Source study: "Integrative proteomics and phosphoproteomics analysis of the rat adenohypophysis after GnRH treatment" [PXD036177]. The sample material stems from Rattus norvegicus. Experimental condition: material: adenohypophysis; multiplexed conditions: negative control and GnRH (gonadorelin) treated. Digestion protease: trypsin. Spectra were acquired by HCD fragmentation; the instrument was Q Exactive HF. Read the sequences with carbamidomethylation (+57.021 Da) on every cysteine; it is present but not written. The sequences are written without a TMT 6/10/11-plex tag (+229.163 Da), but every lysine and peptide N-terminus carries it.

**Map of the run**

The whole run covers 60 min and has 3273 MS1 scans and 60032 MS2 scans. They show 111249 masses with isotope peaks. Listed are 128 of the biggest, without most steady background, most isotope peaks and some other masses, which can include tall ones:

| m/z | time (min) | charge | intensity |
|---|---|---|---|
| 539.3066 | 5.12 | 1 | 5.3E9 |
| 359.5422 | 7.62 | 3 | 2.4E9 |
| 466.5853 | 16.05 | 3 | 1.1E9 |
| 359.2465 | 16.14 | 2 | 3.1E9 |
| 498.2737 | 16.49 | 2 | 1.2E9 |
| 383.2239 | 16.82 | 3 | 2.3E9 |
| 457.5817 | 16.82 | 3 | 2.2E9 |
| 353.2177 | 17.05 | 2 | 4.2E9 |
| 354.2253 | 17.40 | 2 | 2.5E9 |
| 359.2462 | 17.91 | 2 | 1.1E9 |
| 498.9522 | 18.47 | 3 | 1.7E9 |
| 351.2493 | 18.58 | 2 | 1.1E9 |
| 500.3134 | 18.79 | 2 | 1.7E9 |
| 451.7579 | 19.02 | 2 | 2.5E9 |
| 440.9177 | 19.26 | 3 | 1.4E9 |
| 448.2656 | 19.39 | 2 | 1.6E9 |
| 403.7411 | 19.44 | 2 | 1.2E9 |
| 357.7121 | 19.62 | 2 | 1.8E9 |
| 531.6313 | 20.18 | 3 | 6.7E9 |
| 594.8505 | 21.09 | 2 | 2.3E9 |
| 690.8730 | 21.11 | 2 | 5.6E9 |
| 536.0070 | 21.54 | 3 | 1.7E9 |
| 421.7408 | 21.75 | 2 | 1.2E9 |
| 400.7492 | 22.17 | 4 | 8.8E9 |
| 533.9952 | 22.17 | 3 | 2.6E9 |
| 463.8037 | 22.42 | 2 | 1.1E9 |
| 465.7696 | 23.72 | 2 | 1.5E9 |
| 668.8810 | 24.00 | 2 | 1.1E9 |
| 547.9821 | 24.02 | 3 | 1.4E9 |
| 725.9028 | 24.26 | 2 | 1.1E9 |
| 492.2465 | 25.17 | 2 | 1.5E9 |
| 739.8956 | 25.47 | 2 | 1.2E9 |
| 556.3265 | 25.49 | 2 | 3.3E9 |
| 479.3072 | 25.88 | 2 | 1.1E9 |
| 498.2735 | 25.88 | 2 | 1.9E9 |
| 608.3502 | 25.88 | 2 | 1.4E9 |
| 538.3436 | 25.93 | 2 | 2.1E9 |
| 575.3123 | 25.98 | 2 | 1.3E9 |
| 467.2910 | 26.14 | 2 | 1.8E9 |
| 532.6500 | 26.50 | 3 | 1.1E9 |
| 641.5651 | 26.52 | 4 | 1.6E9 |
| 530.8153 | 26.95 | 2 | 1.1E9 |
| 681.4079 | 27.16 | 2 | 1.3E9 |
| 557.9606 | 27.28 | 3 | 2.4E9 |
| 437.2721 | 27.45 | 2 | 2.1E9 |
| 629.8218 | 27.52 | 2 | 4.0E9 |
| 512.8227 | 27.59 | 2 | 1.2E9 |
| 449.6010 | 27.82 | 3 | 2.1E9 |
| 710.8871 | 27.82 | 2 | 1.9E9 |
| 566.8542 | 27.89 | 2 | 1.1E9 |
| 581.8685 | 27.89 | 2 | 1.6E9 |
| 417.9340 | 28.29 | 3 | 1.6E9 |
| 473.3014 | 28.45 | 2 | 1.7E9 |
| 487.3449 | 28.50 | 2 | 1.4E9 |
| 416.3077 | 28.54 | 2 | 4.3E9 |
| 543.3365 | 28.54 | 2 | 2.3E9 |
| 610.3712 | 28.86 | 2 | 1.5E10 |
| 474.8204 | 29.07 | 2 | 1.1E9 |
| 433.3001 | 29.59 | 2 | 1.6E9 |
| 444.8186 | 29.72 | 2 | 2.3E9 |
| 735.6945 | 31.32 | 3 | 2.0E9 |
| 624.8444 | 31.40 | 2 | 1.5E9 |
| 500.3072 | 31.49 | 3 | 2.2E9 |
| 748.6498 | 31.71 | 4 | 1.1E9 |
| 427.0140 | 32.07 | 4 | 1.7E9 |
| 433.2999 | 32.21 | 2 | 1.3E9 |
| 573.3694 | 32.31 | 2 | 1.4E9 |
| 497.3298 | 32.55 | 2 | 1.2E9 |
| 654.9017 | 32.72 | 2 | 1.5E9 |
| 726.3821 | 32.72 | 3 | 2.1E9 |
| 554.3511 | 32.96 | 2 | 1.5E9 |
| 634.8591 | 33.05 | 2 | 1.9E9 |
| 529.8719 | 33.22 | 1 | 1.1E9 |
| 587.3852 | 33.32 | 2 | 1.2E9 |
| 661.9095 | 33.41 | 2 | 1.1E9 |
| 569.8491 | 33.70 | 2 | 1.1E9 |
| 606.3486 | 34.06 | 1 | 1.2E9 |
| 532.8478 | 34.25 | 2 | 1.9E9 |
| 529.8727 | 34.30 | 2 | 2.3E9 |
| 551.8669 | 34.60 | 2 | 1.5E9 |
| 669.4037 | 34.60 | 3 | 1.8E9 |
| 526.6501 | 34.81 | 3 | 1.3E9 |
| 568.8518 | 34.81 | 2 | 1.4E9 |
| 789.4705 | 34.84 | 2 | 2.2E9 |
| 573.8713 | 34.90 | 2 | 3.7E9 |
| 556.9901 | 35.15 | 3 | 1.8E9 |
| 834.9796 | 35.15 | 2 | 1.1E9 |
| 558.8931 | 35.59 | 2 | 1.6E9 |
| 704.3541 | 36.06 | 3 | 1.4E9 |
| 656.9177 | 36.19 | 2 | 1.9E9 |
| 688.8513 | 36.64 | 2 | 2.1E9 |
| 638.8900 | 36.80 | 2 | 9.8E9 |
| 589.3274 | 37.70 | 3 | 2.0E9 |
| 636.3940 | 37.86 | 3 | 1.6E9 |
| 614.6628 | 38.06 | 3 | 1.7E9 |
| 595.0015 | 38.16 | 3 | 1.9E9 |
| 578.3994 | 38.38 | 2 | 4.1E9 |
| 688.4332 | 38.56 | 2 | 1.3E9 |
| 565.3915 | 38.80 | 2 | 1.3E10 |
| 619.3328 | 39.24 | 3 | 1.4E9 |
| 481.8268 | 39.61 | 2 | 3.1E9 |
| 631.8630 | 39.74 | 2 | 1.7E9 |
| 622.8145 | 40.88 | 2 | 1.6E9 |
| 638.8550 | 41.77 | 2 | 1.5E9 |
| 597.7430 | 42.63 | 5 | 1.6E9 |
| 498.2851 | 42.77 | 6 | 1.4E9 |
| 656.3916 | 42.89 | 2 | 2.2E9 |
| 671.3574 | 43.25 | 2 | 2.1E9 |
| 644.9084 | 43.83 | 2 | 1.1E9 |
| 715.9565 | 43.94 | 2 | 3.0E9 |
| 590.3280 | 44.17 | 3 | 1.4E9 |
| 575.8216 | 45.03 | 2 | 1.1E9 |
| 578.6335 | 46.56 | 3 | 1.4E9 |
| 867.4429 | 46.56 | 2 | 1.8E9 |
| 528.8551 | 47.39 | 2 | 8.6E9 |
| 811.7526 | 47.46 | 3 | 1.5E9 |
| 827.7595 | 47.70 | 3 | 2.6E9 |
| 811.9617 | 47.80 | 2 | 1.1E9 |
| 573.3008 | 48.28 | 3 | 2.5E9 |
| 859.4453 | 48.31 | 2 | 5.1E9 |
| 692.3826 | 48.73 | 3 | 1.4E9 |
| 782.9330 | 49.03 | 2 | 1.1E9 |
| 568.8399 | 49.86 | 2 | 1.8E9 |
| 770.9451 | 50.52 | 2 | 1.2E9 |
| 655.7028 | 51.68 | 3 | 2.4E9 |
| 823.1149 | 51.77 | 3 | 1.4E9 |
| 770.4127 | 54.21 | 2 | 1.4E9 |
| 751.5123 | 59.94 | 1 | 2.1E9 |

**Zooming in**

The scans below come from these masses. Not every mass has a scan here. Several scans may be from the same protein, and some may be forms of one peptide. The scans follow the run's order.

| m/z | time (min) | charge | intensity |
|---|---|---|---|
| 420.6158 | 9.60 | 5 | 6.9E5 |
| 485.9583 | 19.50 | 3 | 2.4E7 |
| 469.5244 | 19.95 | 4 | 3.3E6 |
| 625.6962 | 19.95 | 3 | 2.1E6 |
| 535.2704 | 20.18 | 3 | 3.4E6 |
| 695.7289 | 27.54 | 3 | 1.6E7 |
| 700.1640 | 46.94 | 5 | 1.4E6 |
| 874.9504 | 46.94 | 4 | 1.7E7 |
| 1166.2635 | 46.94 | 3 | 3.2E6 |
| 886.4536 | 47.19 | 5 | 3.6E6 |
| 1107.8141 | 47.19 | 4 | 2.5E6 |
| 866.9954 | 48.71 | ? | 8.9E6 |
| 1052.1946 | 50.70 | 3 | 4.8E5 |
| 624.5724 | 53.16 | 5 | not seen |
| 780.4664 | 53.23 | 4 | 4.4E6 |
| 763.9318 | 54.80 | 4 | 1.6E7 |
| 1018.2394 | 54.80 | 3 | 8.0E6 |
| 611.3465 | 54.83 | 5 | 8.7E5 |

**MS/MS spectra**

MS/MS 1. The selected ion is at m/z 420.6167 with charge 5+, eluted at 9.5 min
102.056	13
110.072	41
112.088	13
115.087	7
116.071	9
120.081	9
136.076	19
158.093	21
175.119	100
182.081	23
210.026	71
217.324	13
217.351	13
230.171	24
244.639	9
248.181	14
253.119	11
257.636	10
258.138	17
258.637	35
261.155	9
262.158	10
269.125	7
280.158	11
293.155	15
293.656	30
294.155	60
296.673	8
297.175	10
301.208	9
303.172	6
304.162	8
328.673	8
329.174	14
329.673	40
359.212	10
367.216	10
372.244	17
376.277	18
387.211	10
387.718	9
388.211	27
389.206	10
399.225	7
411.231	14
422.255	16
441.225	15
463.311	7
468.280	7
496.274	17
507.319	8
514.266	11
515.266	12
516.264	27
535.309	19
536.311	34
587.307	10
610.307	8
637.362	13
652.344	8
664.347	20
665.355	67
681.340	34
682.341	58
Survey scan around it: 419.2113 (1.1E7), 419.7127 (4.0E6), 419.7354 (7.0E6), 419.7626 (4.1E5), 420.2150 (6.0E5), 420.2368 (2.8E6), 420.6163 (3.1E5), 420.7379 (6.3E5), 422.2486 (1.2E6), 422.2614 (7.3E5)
Best candidate: unknown

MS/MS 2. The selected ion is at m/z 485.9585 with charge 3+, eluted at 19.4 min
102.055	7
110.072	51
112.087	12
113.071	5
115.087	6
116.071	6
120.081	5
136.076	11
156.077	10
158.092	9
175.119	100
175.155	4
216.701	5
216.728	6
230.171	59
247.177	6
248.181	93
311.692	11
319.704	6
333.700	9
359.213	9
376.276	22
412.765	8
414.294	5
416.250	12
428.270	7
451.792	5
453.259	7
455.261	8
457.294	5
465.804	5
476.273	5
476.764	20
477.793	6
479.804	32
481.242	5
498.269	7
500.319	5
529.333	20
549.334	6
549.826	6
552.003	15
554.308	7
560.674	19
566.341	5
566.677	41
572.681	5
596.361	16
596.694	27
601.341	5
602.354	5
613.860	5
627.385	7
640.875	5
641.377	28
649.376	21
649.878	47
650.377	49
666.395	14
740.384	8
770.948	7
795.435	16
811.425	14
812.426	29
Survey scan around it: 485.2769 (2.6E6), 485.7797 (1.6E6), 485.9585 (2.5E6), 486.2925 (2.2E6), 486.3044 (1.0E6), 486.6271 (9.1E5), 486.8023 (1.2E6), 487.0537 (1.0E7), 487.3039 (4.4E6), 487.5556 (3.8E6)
Best candidate: EIEKPPER (prob. 0.95)
Identified fragments: 102.055 -> imm(E) | 112.087 -> imm(R-NH3) | 158.092 -> y1-NH3 | 175.119 -> y1 | 230.171 -> whole tag | 359.213 -> b1 | 428.270 -> y5 2+ | 479.804 -> b4 2+ | 481.242 -> y4-NH3 | 498.269 -> y4 | 549.334 -> y7 2+ | 601.341 -> b3 | 641.377 -> b7 2+

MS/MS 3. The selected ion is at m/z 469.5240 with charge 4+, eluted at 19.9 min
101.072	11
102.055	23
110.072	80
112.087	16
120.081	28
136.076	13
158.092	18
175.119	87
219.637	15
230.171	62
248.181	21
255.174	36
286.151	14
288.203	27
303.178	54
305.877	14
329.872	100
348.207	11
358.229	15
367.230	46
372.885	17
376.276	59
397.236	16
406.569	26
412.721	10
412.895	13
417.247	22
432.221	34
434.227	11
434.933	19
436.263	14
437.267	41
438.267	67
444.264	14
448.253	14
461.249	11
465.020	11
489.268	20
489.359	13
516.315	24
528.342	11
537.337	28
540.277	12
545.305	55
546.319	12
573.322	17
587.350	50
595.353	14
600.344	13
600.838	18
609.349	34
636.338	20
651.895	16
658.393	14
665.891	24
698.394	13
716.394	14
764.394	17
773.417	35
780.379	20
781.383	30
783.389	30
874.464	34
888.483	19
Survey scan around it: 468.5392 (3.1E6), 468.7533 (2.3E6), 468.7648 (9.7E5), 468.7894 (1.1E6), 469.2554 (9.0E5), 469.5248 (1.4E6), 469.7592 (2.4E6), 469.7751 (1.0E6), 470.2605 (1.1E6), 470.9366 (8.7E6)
Best candidate: KREDETILEQR (prob. 0.99)
Identified fragments: 101.072 -> imm(Q) | 102.055 -> imm(E) | 112.087 -> imm(R-NH3) | 158.092 -> y1-NH3 | 175.119 -> y1 | 230.171 -> whole tag | 286.151 -> y2-NH3 | 303.178 -> y2 | 329.872 -> b4 3+ | 372.885 -> b5 3+ | 406.569 -> b6 3+ | 432.221 -> y3 | 444.264 -> b7 3+ | 465.020 -> p-H2O 4+ | 545.305 -> y4 | 600.344 -> b6-H2O 2+ | 600.838 -> b6-NH3 2+ | 609.349 -> b6 2+ | 658.393 -> y5 | 665.891 -> b7 2+ | 888.483 -> y7

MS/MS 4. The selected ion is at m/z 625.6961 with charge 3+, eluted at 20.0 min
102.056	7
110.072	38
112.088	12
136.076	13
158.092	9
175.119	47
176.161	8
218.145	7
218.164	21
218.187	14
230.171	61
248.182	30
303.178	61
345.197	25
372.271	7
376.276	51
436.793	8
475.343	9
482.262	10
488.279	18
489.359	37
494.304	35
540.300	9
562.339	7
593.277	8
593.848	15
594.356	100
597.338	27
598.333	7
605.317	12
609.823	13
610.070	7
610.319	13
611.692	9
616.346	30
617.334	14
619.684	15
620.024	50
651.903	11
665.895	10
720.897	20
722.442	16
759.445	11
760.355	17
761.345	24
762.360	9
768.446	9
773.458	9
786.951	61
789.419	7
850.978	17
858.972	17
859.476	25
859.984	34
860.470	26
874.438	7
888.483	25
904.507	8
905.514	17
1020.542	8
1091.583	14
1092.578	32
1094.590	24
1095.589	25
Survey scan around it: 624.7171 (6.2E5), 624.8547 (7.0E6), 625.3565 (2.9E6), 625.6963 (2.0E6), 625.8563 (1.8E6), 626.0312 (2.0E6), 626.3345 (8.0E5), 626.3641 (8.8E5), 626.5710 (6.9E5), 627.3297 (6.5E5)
The same neutral mass as scan 3, in a different charge state and at about the same time. Recurring here: scan 3's b7 2+, y1, y2 and y7.
Best candidate: KREDETILEQR (prob. 0.99)
Identified fragments: 102.056 -> imm(E) | 112.088 -> imm(R-NH3) | 158.092 -> y1-NH3 | 175.119 -> y1 | 230.171 -> whole tag | 303.178 -> y2 | 372.271 -> b2 2+ | 436.793 -> b3 2+ | 494.304 -> b4 2+ | 619.684 -> p-H2O 3+ | 620.024 -> p-NH3 3+ | 665.895 -> b7 2+ | 722.442 -> b8 2+ | 759.445 -> y6 | 786.951 -> b9 2+ | 850.978 -> b10 2+ | 888.483 -> y7

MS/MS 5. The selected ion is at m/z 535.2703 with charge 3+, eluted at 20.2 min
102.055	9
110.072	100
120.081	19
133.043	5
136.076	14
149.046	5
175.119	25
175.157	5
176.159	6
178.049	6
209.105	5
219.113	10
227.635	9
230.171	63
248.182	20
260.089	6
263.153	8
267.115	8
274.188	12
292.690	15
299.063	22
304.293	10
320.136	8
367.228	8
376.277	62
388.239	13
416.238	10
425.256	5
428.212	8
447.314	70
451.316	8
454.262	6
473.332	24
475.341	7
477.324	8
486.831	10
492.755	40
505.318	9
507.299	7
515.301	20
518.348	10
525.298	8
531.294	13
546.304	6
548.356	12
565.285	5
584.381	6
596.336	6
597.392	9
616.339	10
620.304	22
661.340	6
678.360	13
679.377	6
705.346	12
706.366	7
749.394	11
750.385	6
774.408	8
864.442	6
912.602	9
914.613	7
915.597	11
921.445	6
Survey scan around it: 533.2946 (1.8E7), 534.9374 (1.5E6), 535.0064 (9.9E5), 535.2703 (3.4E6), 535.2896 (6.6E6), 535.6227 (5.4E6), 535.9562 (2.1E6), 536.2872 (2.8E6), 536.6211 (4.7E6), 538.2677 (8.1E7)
Best candidate: HSAASGDAFDIQR (prob. 0.90)
Identified fragments: 110.072 -> imm(H) | 120.081 -> imm(F) | 175.119 -> y1 | 227.635 -> b2 2+ | 230.171 -> whole tag | 260.089 -> internal-SGD | 263.153 -> b3 2+ | 367.228 -> b1 | 428.212 -> b7 2+ | 454.262 -> b2 | 525.298 -> b3 | 531.294 -> y4 | 596.336 -> b4 | 661.340 -> y5-NH3 | 678.360 -> y5 | 749.394 -> y6 | 921.445 -> y8

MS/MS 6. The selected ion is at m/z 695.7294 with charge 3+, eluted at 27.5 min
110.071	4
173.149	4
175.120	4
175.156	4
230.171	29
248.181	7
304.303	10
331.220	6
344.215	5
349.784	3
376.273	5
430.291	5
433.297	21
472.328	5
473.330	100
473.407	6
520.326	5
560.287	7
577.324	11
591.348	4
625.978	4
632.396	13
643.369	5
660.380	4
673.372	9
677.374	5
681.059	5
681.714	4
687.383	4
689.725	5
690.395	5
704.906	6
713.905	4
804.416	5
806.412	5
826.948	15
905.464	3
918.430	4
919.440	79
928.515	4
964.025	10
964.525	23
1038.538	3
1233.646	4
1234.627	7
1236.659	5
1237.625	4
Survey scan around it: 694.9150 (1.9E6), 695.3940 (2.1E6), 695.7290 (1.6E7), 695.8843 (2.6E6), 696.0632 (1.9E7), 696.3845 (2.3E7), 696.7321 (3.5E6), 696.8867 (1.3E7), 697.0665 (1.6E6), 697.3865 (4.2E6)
Best candidate: TVTEYKVEEDGK (prob. 0.99)
Identified fragments: 230.171 -> whole tag | 331.220 -> b1 | 376.273 -> y1 | 430.291 -> b2 | 433.297 -> y2 | 660.380 -> b4 | 677.374 -> y4 | 689.725 -> p-H2O 3+ | 704.906 -> b8 2+ | 806.412 -> y5 | 826.948 -> b10 2+ | 905.464 -> y6
Another precursor seems to contribute: NSELMDPK, charge 2, m/z 696.39; its peaks: 473.330 -> y2 | 560.287 -> b3 | 673.372 -> b4 | 804.416 -> b5 | 919.440 -> b6

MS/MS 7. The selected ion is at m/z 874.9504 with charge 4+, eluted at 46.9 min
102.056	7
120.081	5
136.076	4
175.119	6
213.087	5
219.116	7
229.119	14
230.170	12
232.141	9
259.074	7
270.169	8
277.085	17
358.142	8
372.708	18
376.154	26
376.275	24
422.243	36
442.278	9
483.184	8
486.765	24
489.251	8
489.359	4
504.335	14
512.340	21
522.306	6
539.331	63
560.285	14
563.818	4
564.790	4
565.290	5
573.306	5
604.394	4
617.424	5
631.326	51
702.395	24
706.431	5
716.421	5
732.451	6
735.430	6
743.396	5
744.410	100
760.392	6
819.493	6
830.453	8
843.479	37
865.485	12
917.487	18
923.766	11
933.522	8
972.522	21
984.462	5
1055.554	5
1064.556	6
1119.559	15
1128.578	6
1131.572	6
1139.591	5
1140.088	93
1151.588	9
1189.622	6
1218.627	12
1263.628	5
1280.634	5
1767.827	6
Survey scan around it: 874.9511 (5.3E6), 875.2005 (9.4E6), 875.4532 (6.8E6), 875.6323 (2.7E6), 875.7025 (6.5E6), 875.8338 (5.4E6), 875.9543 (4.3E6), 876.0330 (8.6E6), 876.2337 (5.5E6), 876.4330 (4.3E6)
Best candidate: SGDAAIVEM(ox)VPGKPMCVESFSQYPPLGR (prob. 0.99)
Identified fragments: 102.056 -> imm(E) | 120.081 -> imm(F) | 136.076 -> imm(Y) | 175.119 -> y1 | 229.119 -> internal-VE | 230.170 -> whole tag | 232.141 -> y2 | 259.074 -> internal-EM(ox)-H2O | 270.169 -> y5 2+ | 277.085 -> internal-EM(ox) | 358.142 -> internal-VEM(ox)-H2O | 376.154 -> internal-VEM(ox) | 442.278 -> y4 | 489.251 -> b3 | 512.340 -> internal-PGK | 522.306 -> y5-NH3 | 539.331 -> y5 | 560.285 -> b4 | 631.326 -> b5 | 702.395 -> y6 | 716.421 -> a6 | 744.410 -> b6 | 760.392 -> y18 3+ | 830.453 -> y7 | 843.479 -> b7 | 865.485 -> b13 2+ | 917.487 -> y8 | 972.522 -> b8 | 1055.554 -> b9-CH4SO | 1064.556 -> y9 | 1119.559 -> b9 | 1131.572 -> y18-NH3 2+ | 1140.088 -> y18 2+ | 1151.588 -> y10 | 1189.622 -> y19 2+ | 1218.627 -> b10 | 1280.634 -> y11 | 1767.827 -> y15

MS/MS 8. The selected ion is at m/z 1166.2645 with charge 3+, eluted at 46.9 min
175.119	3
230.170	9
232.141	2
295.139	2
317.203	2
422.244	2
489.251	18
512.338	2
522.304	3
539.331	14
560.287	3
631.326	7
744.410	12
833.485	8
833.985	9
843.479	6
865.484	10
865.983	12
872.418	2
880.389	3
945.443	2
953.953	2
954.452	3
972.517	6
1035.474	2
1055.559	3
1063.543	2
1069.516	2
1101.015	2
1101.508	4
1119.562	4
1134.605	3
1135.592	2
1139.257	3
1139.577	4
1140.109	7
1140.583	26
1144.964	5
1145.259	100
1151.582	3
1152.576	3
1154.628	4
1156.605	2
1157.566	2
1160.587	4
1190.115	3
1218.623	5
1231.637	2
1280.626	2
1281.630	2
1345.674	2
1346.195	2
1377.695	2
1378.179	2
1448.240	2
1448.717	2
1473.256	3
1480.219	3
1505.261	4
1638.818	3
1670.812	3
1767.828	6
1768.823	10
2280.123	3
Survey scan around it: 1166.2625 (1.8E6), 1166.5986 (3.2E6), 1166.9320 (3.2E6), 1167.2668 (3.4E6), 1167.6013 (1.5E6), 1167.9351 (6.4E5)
The same neutral mass as scan 7, in a different charge state and at about the same time. Recurring here: scan 7's b10, b13 2+, y1, y2, y5, y10, y11 and y15.
Best candidate: SGDAAIVEM(ox)VPGKPMCVESFSQYPPLGR (prob. 0.99)
Identified fragments: 175.119 -> y1 | 230.170 -> whole tag | 232.141 -> y2 | 317.203 -> b1 | 489.251 -> b3 | 512.338 -> internal-PGK | 522.304 -> y5-NH3 | 539.331 -> y5 | 560.287 -> b4 | 631.326 -> b5 | 744.410 -> b6 | 843.479 -> b7 | 865.484 -> b13 2+ | 865.983 -> b13 2+ M+1 | 972.517 -> b8 | 1055.559 -> b9-CH4SO | 1119.562 -> b9 | 1151.582 -> y10 | 1152.576 -> y10 M+1 | 1154.628 -> b10-CH4SO | 1160.587 -> p-NH3 3+ | 1218.623 -> b10 | 1280.626 -> y11 | 1281.630 -> y11 M+1 | 1767.828 -> y15 | 1768.823 -> y15 M+1

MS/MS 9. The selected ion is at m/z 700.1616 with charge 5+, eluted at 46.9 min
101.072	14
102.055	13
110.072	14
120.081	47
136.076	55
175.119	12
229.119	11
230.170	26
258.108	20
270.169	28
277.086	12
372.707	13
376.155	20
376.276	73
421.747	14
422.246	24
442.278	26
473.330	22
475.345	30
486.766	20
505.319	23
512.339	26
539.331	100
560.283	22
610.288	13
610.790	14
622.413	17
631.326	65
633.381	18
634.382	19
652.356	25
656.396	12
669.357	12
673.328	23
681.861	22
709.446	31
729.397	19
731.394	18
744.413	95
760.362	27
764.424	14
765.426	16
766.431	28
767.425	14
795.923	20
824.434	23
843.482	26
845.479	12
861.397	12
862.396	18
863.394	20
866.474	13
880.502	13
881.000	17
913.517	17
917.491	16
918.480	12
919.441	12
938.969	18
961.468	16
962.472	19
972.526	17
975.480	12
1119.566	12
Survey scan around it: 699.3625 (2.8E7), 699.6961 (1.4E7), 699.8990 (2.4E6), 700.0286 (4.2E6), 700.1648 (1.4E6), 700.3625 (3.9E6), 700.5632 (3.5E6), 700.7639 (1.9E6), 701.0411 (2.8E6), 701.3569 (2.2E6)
The same neutral mass as scan 8, at another charge and at about the same time. Shared peaks include that scan's b4, b5, b6, b7, b8, b9, y1 and y5.
Best candidate: SGDAAIVEM(ox)VPGKPMCVESFSQYPPLGR (prob. 0.70) / SGDAAIVEMVPGKPM(ox)CVESFSQYPPLGR (prob. 0.20)
Identified fragments (best match): 101.072 -> imm(Q) | 102.055 -> imm(E) | 120.081 -> imm(F) | 136.076 -> imm(Y) | 175.119 -> y1 | 230.170 -> whole tag | 258.108 -> internal-DAA | 270.169 -> y5 2+ | 376.155 -> internal-VEM(ox) | 442.278 -> y4 | 512.339 -> internal-PGK | 539.331 -> y5 | 560.283 -> b4 | 631.326 -> b5 | 744.413 -> b6 | 843.482 -> b7 | 917.491 -> y8 | 972.526 -> b8 | 1119.566 -> b9

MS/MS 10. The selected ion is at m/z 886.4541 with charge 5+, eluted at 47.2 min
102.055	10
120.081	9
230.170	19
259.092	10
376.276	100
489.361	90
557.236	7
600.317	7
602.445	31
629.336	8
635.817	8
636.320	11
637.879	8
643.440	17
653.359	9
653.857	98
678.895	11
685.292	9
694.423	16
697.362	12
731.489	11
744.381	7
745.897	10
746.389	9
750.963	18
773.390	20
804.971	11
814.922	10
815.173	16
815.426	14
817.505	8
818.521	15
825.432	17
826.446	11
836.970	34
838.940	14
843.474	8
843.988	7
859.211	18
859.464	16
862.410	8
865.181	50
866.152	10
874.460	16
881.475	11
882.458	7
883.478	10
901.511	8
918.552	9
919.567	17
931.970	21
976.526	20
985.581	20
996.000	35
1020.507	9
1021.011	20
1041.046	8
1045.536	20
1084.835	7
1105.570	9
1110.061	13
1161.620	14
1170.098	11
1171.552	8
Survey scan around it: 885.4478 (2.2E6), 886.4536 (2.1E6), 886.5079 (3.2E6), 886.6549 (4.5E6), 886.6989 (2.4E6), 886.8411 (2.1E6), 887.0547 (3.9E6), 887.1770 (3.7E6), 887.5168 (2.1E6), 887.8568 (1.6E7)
Best candidate: PTGDFDSKPSWADQVEEEGEDDKCVTSELLK (prob. 0.99)
Identified fragments: 102.055 -> imm(E) | 120.081 -> imm(F) | 230.170 -> whole tag | 259.092 -> internal-EE | 376.276 -> y1 | 489.361 -> y2 | 557.236 -> internal-PSWAD | 600.317 -> b4 | 602.445 -> y3 | 653.857 -> b8 2+ | 685.292 -> internal-PSWADQ | 731.489 -> y4 | 745.897 -> b10 2+ | 818.521 -> y5 | 838.940 -> b11 2+ | 862.410 -> b6 | 874.460 -> b12 2+ | 919.567 -> y6 | 931.970 -> b13 2+ | 976.526 -> y13 2+ | 996.000 -> b14 2+ | 1041.046 -> y14 2+ | 1045.536 -> b15 2+ | 1105.570 -> y15 2+ | 1110.061 -> b16 2+ | 1170.098 -> y16 2+

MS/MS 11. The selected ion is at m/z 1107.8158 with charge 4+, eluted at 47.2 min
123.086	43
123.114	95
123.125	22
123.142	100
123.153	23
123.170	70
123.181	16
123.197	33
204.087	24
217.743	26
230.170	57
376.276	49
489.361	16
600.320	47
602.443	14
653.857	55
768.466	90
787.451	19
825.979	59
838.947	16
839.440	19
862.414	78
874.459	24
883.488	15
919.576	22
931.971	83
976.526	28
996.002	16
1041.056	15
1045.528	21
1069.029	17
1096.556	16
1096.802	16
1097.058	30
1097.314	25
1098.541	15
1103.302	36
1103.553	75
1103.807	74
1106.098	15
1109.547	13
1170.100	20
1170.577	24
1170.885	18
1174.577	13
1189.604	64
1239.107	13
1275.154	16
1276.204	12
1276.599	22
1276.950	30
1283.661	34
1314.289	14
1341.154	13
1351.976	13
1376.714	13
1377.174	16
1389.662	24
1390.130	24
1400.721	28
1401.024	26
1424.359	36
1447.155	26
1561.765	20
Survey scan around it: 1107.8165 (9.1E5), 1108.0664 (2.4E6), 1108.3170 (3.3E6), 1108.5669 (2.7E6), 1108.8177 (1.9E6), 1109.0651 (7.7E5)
Same neutral mass as scan 10, at another charge and at about the same time. The peaks in common include scan 10's b15 2+, y1, y2, y3, y6, y13 2+, y14 2+ and y16 2+.
Best candidate: PTGDFDSKPSWADQVEEEGEDDKCVTSELLK (prob. 0.99)
Identified fragments: 230.170 -> whole tag | 376.276 -> y1 | 489.361 -> y2 | 600.320 -> b4 | 602.443 -> y3 | 653.857 -> b8 2+ | 768.466 -> y9 2+ | 825.979 -> y10 2+ | 838.947 -> b11 2+ | 862.414 -> b6 | 874.459 -> b12 2+ | 883.488 -> y11 2+ | 919.576 -> y6 | 931.971 -> b13 2+ | 976.526 -> y13 2+ | 996.002 -> b14 2+ | 1041.056 -> y14 2+ | 1045.528 -> b15 2+ | 1096.556 -> y15-H2O 2+ | 1097.058 -> y15-NH3 2+ | 1103.302 -> p-H2O 4+ | 1103.553 -> p-NH3 4+ | 1103.807 -> p-NH3 4+ M+1 | 1170.100 -> y16 2+ | 1170.577 -> b25 3+ | 1174.577 -> b17 2+ | 1189.604 -> y25 3+ | 1239.107 -> b18 2+ | 1275.154 -> y18-NH3 2+ | 1283.661 -> y18 2+ | 1341.154 -> y19 2+ | 1389.662 -> b21 2+ | 1447.155 -> b22 2+ | 1561.765 -> y23 2+

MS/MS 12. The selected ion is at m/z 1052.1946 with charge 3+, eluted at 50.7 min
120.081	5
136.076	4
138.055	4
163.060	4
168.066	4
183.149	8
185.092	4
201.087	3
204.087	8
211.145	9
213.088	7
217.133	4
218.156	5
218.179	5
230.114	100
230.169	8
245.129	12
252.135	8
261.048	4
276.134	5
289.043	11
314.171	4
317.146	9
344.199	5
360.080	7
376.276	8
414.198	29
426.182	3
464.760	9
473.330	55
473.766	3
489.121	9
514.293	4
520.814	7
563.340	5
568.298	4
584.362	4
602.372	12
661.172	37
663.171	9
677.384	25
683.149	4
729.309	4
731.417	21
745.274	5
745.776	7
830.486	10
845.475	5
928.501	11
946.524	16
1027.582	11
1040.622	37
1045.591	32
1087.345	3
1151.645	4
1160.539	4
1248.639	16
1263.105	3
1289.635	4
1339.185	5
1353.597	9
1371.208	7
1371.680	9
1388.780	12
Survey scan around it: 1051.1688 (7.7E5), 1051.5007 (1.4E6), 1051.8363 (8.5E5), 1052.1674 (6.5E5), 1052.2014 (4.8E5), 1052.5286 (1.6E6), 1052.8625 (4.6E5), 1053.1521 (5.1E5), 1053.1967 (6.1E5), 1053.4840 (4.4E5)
Best candidate: IGYNPATVPFVPISGWHGDNM(ox)LEPSPN (prob. 0.60) / IGYNPATVPFVPISGW(ox)HGDNMLEPSPN (prob. 0.15) / IGYNPATVPFVP(ox)ISGWHGDNMLEPSPN (prob. 0.10) / something else (prob. 0.15)
Identified fragments (best match): 120.081 -> imm(F) | 136.076 -> imm(Y) | 213.088 -> y2-NH3 | 230.114 -> y2 | 230.169 -> whole tag | 317.146 -> y3 | 344.199 -> internal-VPF | 414.198 -> y4 | 563.340 -> b3 | 677.384 -> b4 | 845.475 -> b6 | 946.524 -> b7 | 1027.582 -> b8-H2O | 1045.591 -> b8 | 1388.780 -> b11

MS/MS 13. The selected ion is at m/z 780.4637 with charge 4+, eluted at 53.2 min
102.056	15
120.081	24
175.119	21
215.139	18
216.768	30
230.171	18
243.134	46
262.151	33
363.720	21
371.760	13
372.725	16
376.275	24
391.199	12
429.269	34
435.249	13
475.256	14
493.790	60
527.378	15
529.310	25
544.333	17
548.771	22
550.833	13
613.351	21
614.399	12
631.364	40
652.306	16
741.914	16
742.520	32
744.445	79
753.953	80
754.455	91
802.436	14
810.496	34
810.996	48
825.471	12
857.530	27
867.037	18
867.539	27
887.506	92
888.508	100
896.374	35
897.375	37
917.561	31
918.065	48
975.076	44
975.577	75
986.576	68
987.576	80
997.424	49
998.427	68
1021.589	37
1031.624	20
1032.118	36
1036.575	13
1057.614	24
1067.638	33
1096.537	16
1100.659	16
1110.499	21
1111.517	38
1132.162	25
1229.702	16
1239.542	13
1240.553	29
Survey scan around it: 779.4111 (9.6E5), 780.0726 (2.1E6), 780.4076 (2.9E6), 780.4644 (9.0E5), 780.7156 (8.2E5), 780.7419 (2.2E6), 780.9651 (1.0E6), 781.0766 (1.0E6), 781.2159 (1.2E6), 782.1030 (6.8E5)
Best candidate: ASGVSLLEALDTILPPTRPTDKPLR (prob. 0.99)
Identified fragments: 102.056 -> imm(E) | 175.119 -> y1 | 230.171 -> whole tag | 371.760 -> y4 2+ | 544.333 -> b4 | 613.351 -> b5-H2O | 631.364 -> b5 | 742.520 -> y4 | 744.445 -> b6 | 753.953 -> y11 2+ | 754.455 -> y11 2+ M+1 | 810.496 -> y12 2+ | 810.996 -> y12 2+ M+1 | 857.530 -> b7 | 867.037 -> y13 2+ | 867.539 -> y13 2+ M+1 | 917.561 -> y14 2+ | 918.065 -> y14 2+ M+1 | 975.076 -> y15 2+ | 975.577 -> y15 2+ M+1 | 986.576 -> b8 | 987.576 -> b8 M+1 | 1031.624 -> y16 2+ | 1032.118 -> y16 2+ M+1 | 1057.614 -> b9

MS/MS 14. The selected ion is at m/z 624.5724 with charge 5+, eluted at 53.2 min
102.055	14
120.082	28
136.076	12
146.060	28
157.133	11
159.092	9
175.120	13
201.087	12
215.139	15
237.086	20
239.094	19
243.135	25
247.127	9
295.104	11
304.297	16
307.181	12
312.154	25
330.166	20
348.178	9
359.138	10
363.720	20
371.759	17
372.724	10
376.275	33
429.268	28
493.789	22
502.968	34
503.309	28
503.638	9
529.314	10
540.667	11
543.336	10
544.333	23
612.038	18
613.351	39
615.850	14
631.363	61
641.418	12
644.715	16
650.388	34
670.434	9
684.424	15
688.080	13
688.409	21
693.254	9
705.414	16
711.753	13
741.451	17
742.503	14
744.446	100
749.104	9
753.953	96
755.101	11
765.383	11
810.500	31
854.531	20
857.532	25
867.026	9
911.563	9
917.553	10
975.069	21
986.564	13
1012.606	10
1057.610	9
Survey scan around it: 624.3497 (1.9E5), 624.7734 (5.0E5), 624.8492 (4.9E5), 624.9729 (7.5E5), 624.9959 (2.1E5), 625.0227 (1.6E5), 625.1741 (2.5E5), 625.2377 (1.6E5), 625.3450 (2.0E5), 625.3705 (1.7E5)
Same neutral mass as scan 13, at another charge and at about the same time. Recurring here: scan 13's y1, y4, y4 2+, y11 2+, y12 2+, y13 2+, y14 2+ and y15 2+.
Best candidate: ASGVSLLEALDTILPPTRPTDKPLR (prob. 0.99)
Identified fragments: 102.055 -> imm(E) | 175.120 -> y1 | 201.087 -> internal-EA | 215.139 -> internal-TI | 243.135 -> internal-LE | 312.154 -> internal-LDT-H2O | 330.166 -> internal-LDT | 371.759 -> y4 2+ | 429.268 -> y5 2+ | 502.968 -> y11 3+ | 540.667 -> y12 3+ | 544.333 -> b4 | 612.038 -> y14 3+ | 613.351 -> b5-H2O | 631.363 -> b5 | 650.388 -> y15 3+ | 688.080 -> y16 3+ | 688.409 -> y16 3+ M+1 | 705.414 -> y10 2+ | 711.753 -> y17 3+ | 742.503 -> y4 | 744.446 -> b6 | 753.953 -> y11 2+ | 810.500 -> y12 2+ | 857.532 -> b7 | 867.026 -> y13 2+ | 917.553 -> y14 2+ | 975.069 -> y15 2+ | 986.564 -> b8 | 1057.610 -> b9

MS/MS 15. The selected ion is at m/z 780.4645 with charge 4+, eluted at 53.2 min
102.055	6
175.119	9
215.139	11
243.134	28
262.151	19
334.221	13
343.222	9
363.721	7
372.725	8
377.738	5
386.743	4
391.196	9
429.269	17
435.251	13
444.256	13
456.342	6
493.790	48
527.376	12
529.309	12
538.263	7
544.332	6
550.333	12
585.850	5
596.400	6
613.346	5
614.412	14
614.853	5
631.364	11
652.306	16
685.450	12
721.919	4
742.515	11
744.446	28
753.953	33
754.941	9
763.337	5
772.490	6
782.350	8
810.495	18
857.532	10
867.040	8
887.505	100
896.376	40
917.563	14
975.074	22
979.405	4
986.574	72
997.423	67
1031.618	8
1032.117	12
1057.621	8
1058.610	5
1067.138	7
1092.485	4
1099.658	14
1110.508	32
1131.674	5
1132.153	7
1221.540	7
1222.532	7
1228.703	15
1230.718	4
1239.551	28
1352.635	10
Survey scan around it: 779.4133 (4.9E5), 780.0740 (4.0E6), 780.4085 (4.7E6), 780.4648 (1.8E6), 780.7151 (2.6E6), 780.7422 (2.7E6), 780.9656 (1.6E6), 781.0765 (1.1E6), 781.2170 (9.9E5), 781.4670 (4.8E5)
Same precursor as scan 13 and at about the same time. Recurring here: scan 13's y1, y4, y11 2+, y12 2+, y13 2+, y14 2+, y15 2+ and y16 2+.
Best candidate: ASGVSLLEALDTILPPTRPTDKPLR (prob. 0.99)
Identified fragments: 102.055 -> imm(E) | 175.119 -> y1 | 544.332 -> b4 | 613.346 -> b5-H2O | 631.364 -> b5 | 742.515 -> y4 | 744.446 -> b6 | 753.953 -> y11 2+ | 810.495 -> y12 2+ | 857.532 -> b7 | 867.040 -> y13 2+ | 917.563 -> y14 2+ | 975.074 -> y15 2+ | 986.574 -> b8 | 1031.618 -> y16 2+ | 1032.117 -> y16 2+ M+1 | 1057.621 -> b9 | 1067.138 -> y17 2+

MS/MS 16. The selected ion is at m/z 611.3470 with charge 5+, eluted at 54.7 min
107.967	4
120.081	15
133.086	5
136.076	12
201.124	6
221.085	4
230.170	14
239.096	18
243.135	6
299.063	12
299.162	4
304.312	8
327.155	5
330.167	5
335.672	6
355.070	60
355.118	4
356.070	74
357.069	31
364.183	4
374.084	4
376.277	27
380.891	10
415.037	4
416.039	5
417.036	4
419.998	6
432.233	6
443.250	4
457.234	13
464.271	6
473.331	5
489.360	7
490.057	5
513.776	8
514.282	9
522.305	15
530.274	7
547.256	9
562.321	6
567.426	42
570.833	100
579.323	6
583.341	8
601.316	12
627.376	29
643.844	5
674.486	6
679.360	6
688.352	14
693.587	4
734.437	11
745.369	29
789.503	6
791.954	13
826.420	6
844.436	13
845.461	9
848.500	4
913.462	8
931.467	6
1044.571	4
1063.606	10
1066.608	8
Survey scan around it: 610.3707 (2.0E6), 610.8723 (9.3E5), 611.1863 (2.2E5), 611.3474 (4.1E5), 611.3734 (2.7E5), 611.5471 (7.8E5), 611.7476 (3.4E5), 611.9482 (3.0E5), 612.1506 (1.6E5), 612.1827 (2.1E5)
Best candidate: EGNASGVSLLEALDTILPPTRPTDK (prob. 0.99)
Identified fragments: 230.170 -> whole tag | 330.167 -> internal-LDT | 376.277 -> y1 | 380.891 -> y8 3+ | 443.250 -> internal-SLLE | 522.305 -> y7 2+ | 530.274 -> b3 | 562.321 -> y8-NH3 2+ | 570.833 -> y8 2+ | 601.316 -> b4 | 627.376 -> y9 2+ | 688.352 -> b5 | 734.437 -> y11 2+ | 745.369 -> b6 | 791.954 -> y12 2+ | 826.420 -> b7-H2O | 844.436 -> b7 | 848.500 -> y13 2+ | 913.462 -> b8-H2O | 931.467 -> b8 | 1044.571 -> b9

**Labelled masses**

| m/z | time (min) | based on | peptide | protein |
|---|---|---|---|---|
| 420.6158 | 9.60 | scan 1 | not assigned | - |
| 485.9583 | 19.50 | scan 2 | EIEKPPER | Zmym3 |
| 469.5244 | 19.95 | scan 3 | KREDETILEQR | Zmym3 |
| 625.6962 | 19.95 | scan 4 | KREDETILEQR | Zmym3 |
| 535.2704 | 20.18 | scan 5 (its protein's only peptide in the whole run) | HSAASGDAFDIQR | Tbxas1 (rests on one peptide) |
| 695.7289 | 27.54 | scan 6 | TVTEYKVEEDGK | Eif3g |
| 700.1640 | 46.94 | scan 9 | SGDAAIVEM(ox)VPGKPMCVESFSQYPPLGR (site uncertain) | Eef1a2 |
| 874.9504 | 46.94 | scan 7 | SGDAAIVEM(ox)VPGKPMCVESFSQYPPLGR | Eef1a2 |
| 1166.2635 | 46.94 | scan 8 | SGDAAIVEM(ox)VPGKPMCVESFSQYPPLGR | Eef1a2 |
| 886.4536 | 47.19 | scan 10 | PTGDFDSKPSWADQVEEEGEDDKCVTSELLK | Eif3g |
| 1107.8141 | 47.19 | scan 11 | PTGDFDSKPSWADQVEEEGEDDKCVTSELLK | Eif3g |
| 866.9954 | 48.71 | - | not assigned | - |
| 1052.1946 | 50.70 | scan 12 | IGYNPATVPFVPISGWHGDNM(ox)LEPSPN (site uncertain) | Eef1a2 |
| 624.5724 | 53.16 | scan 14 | ASGVSLLEALDTILPPTRPTDKPLR | Eef1a2 |
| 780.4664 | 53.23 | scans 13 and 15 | ASGVSLLEALDTILPPTRPTDKPLR | Eef1a2 |
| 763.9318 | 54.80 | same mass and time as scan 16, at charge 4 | EGNASGVSLLEALDTILPPTRPTDK | Eef1a2 |
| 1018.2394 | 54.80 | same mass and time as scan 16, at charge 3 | EGNASGVSLLEALDTILPPTRPTDK | Eef1a2 |
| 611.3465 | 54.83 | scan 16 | EGNASGVSLLEALDTILPPTRPTDK | Eef1a2 |

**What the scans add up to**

- Scans 2, 3 and 4: 2 peptides of Zinc finger MYM-type containing 3 (Zmym3, A0A8I6A895). These scans cover residues 231-238 and 1277-1287 of its 1371 residues.
- Scans 6, 10 and 11: 2 peptides of Eukaryotic translation initiation factor 3 subunit G (Eif3g, Q5RK09). These scans cover residues 2-32 and 66-77 of its 320 residues.
- Scans 7, 8, 9, 12, 13, 14, 15 and 16: 4 peptides of Elongation factor 1-alpha 2 (Eef1a2, P62632). These scans cover residues 181-207, 220-247 and 396-423 of its 463 residues.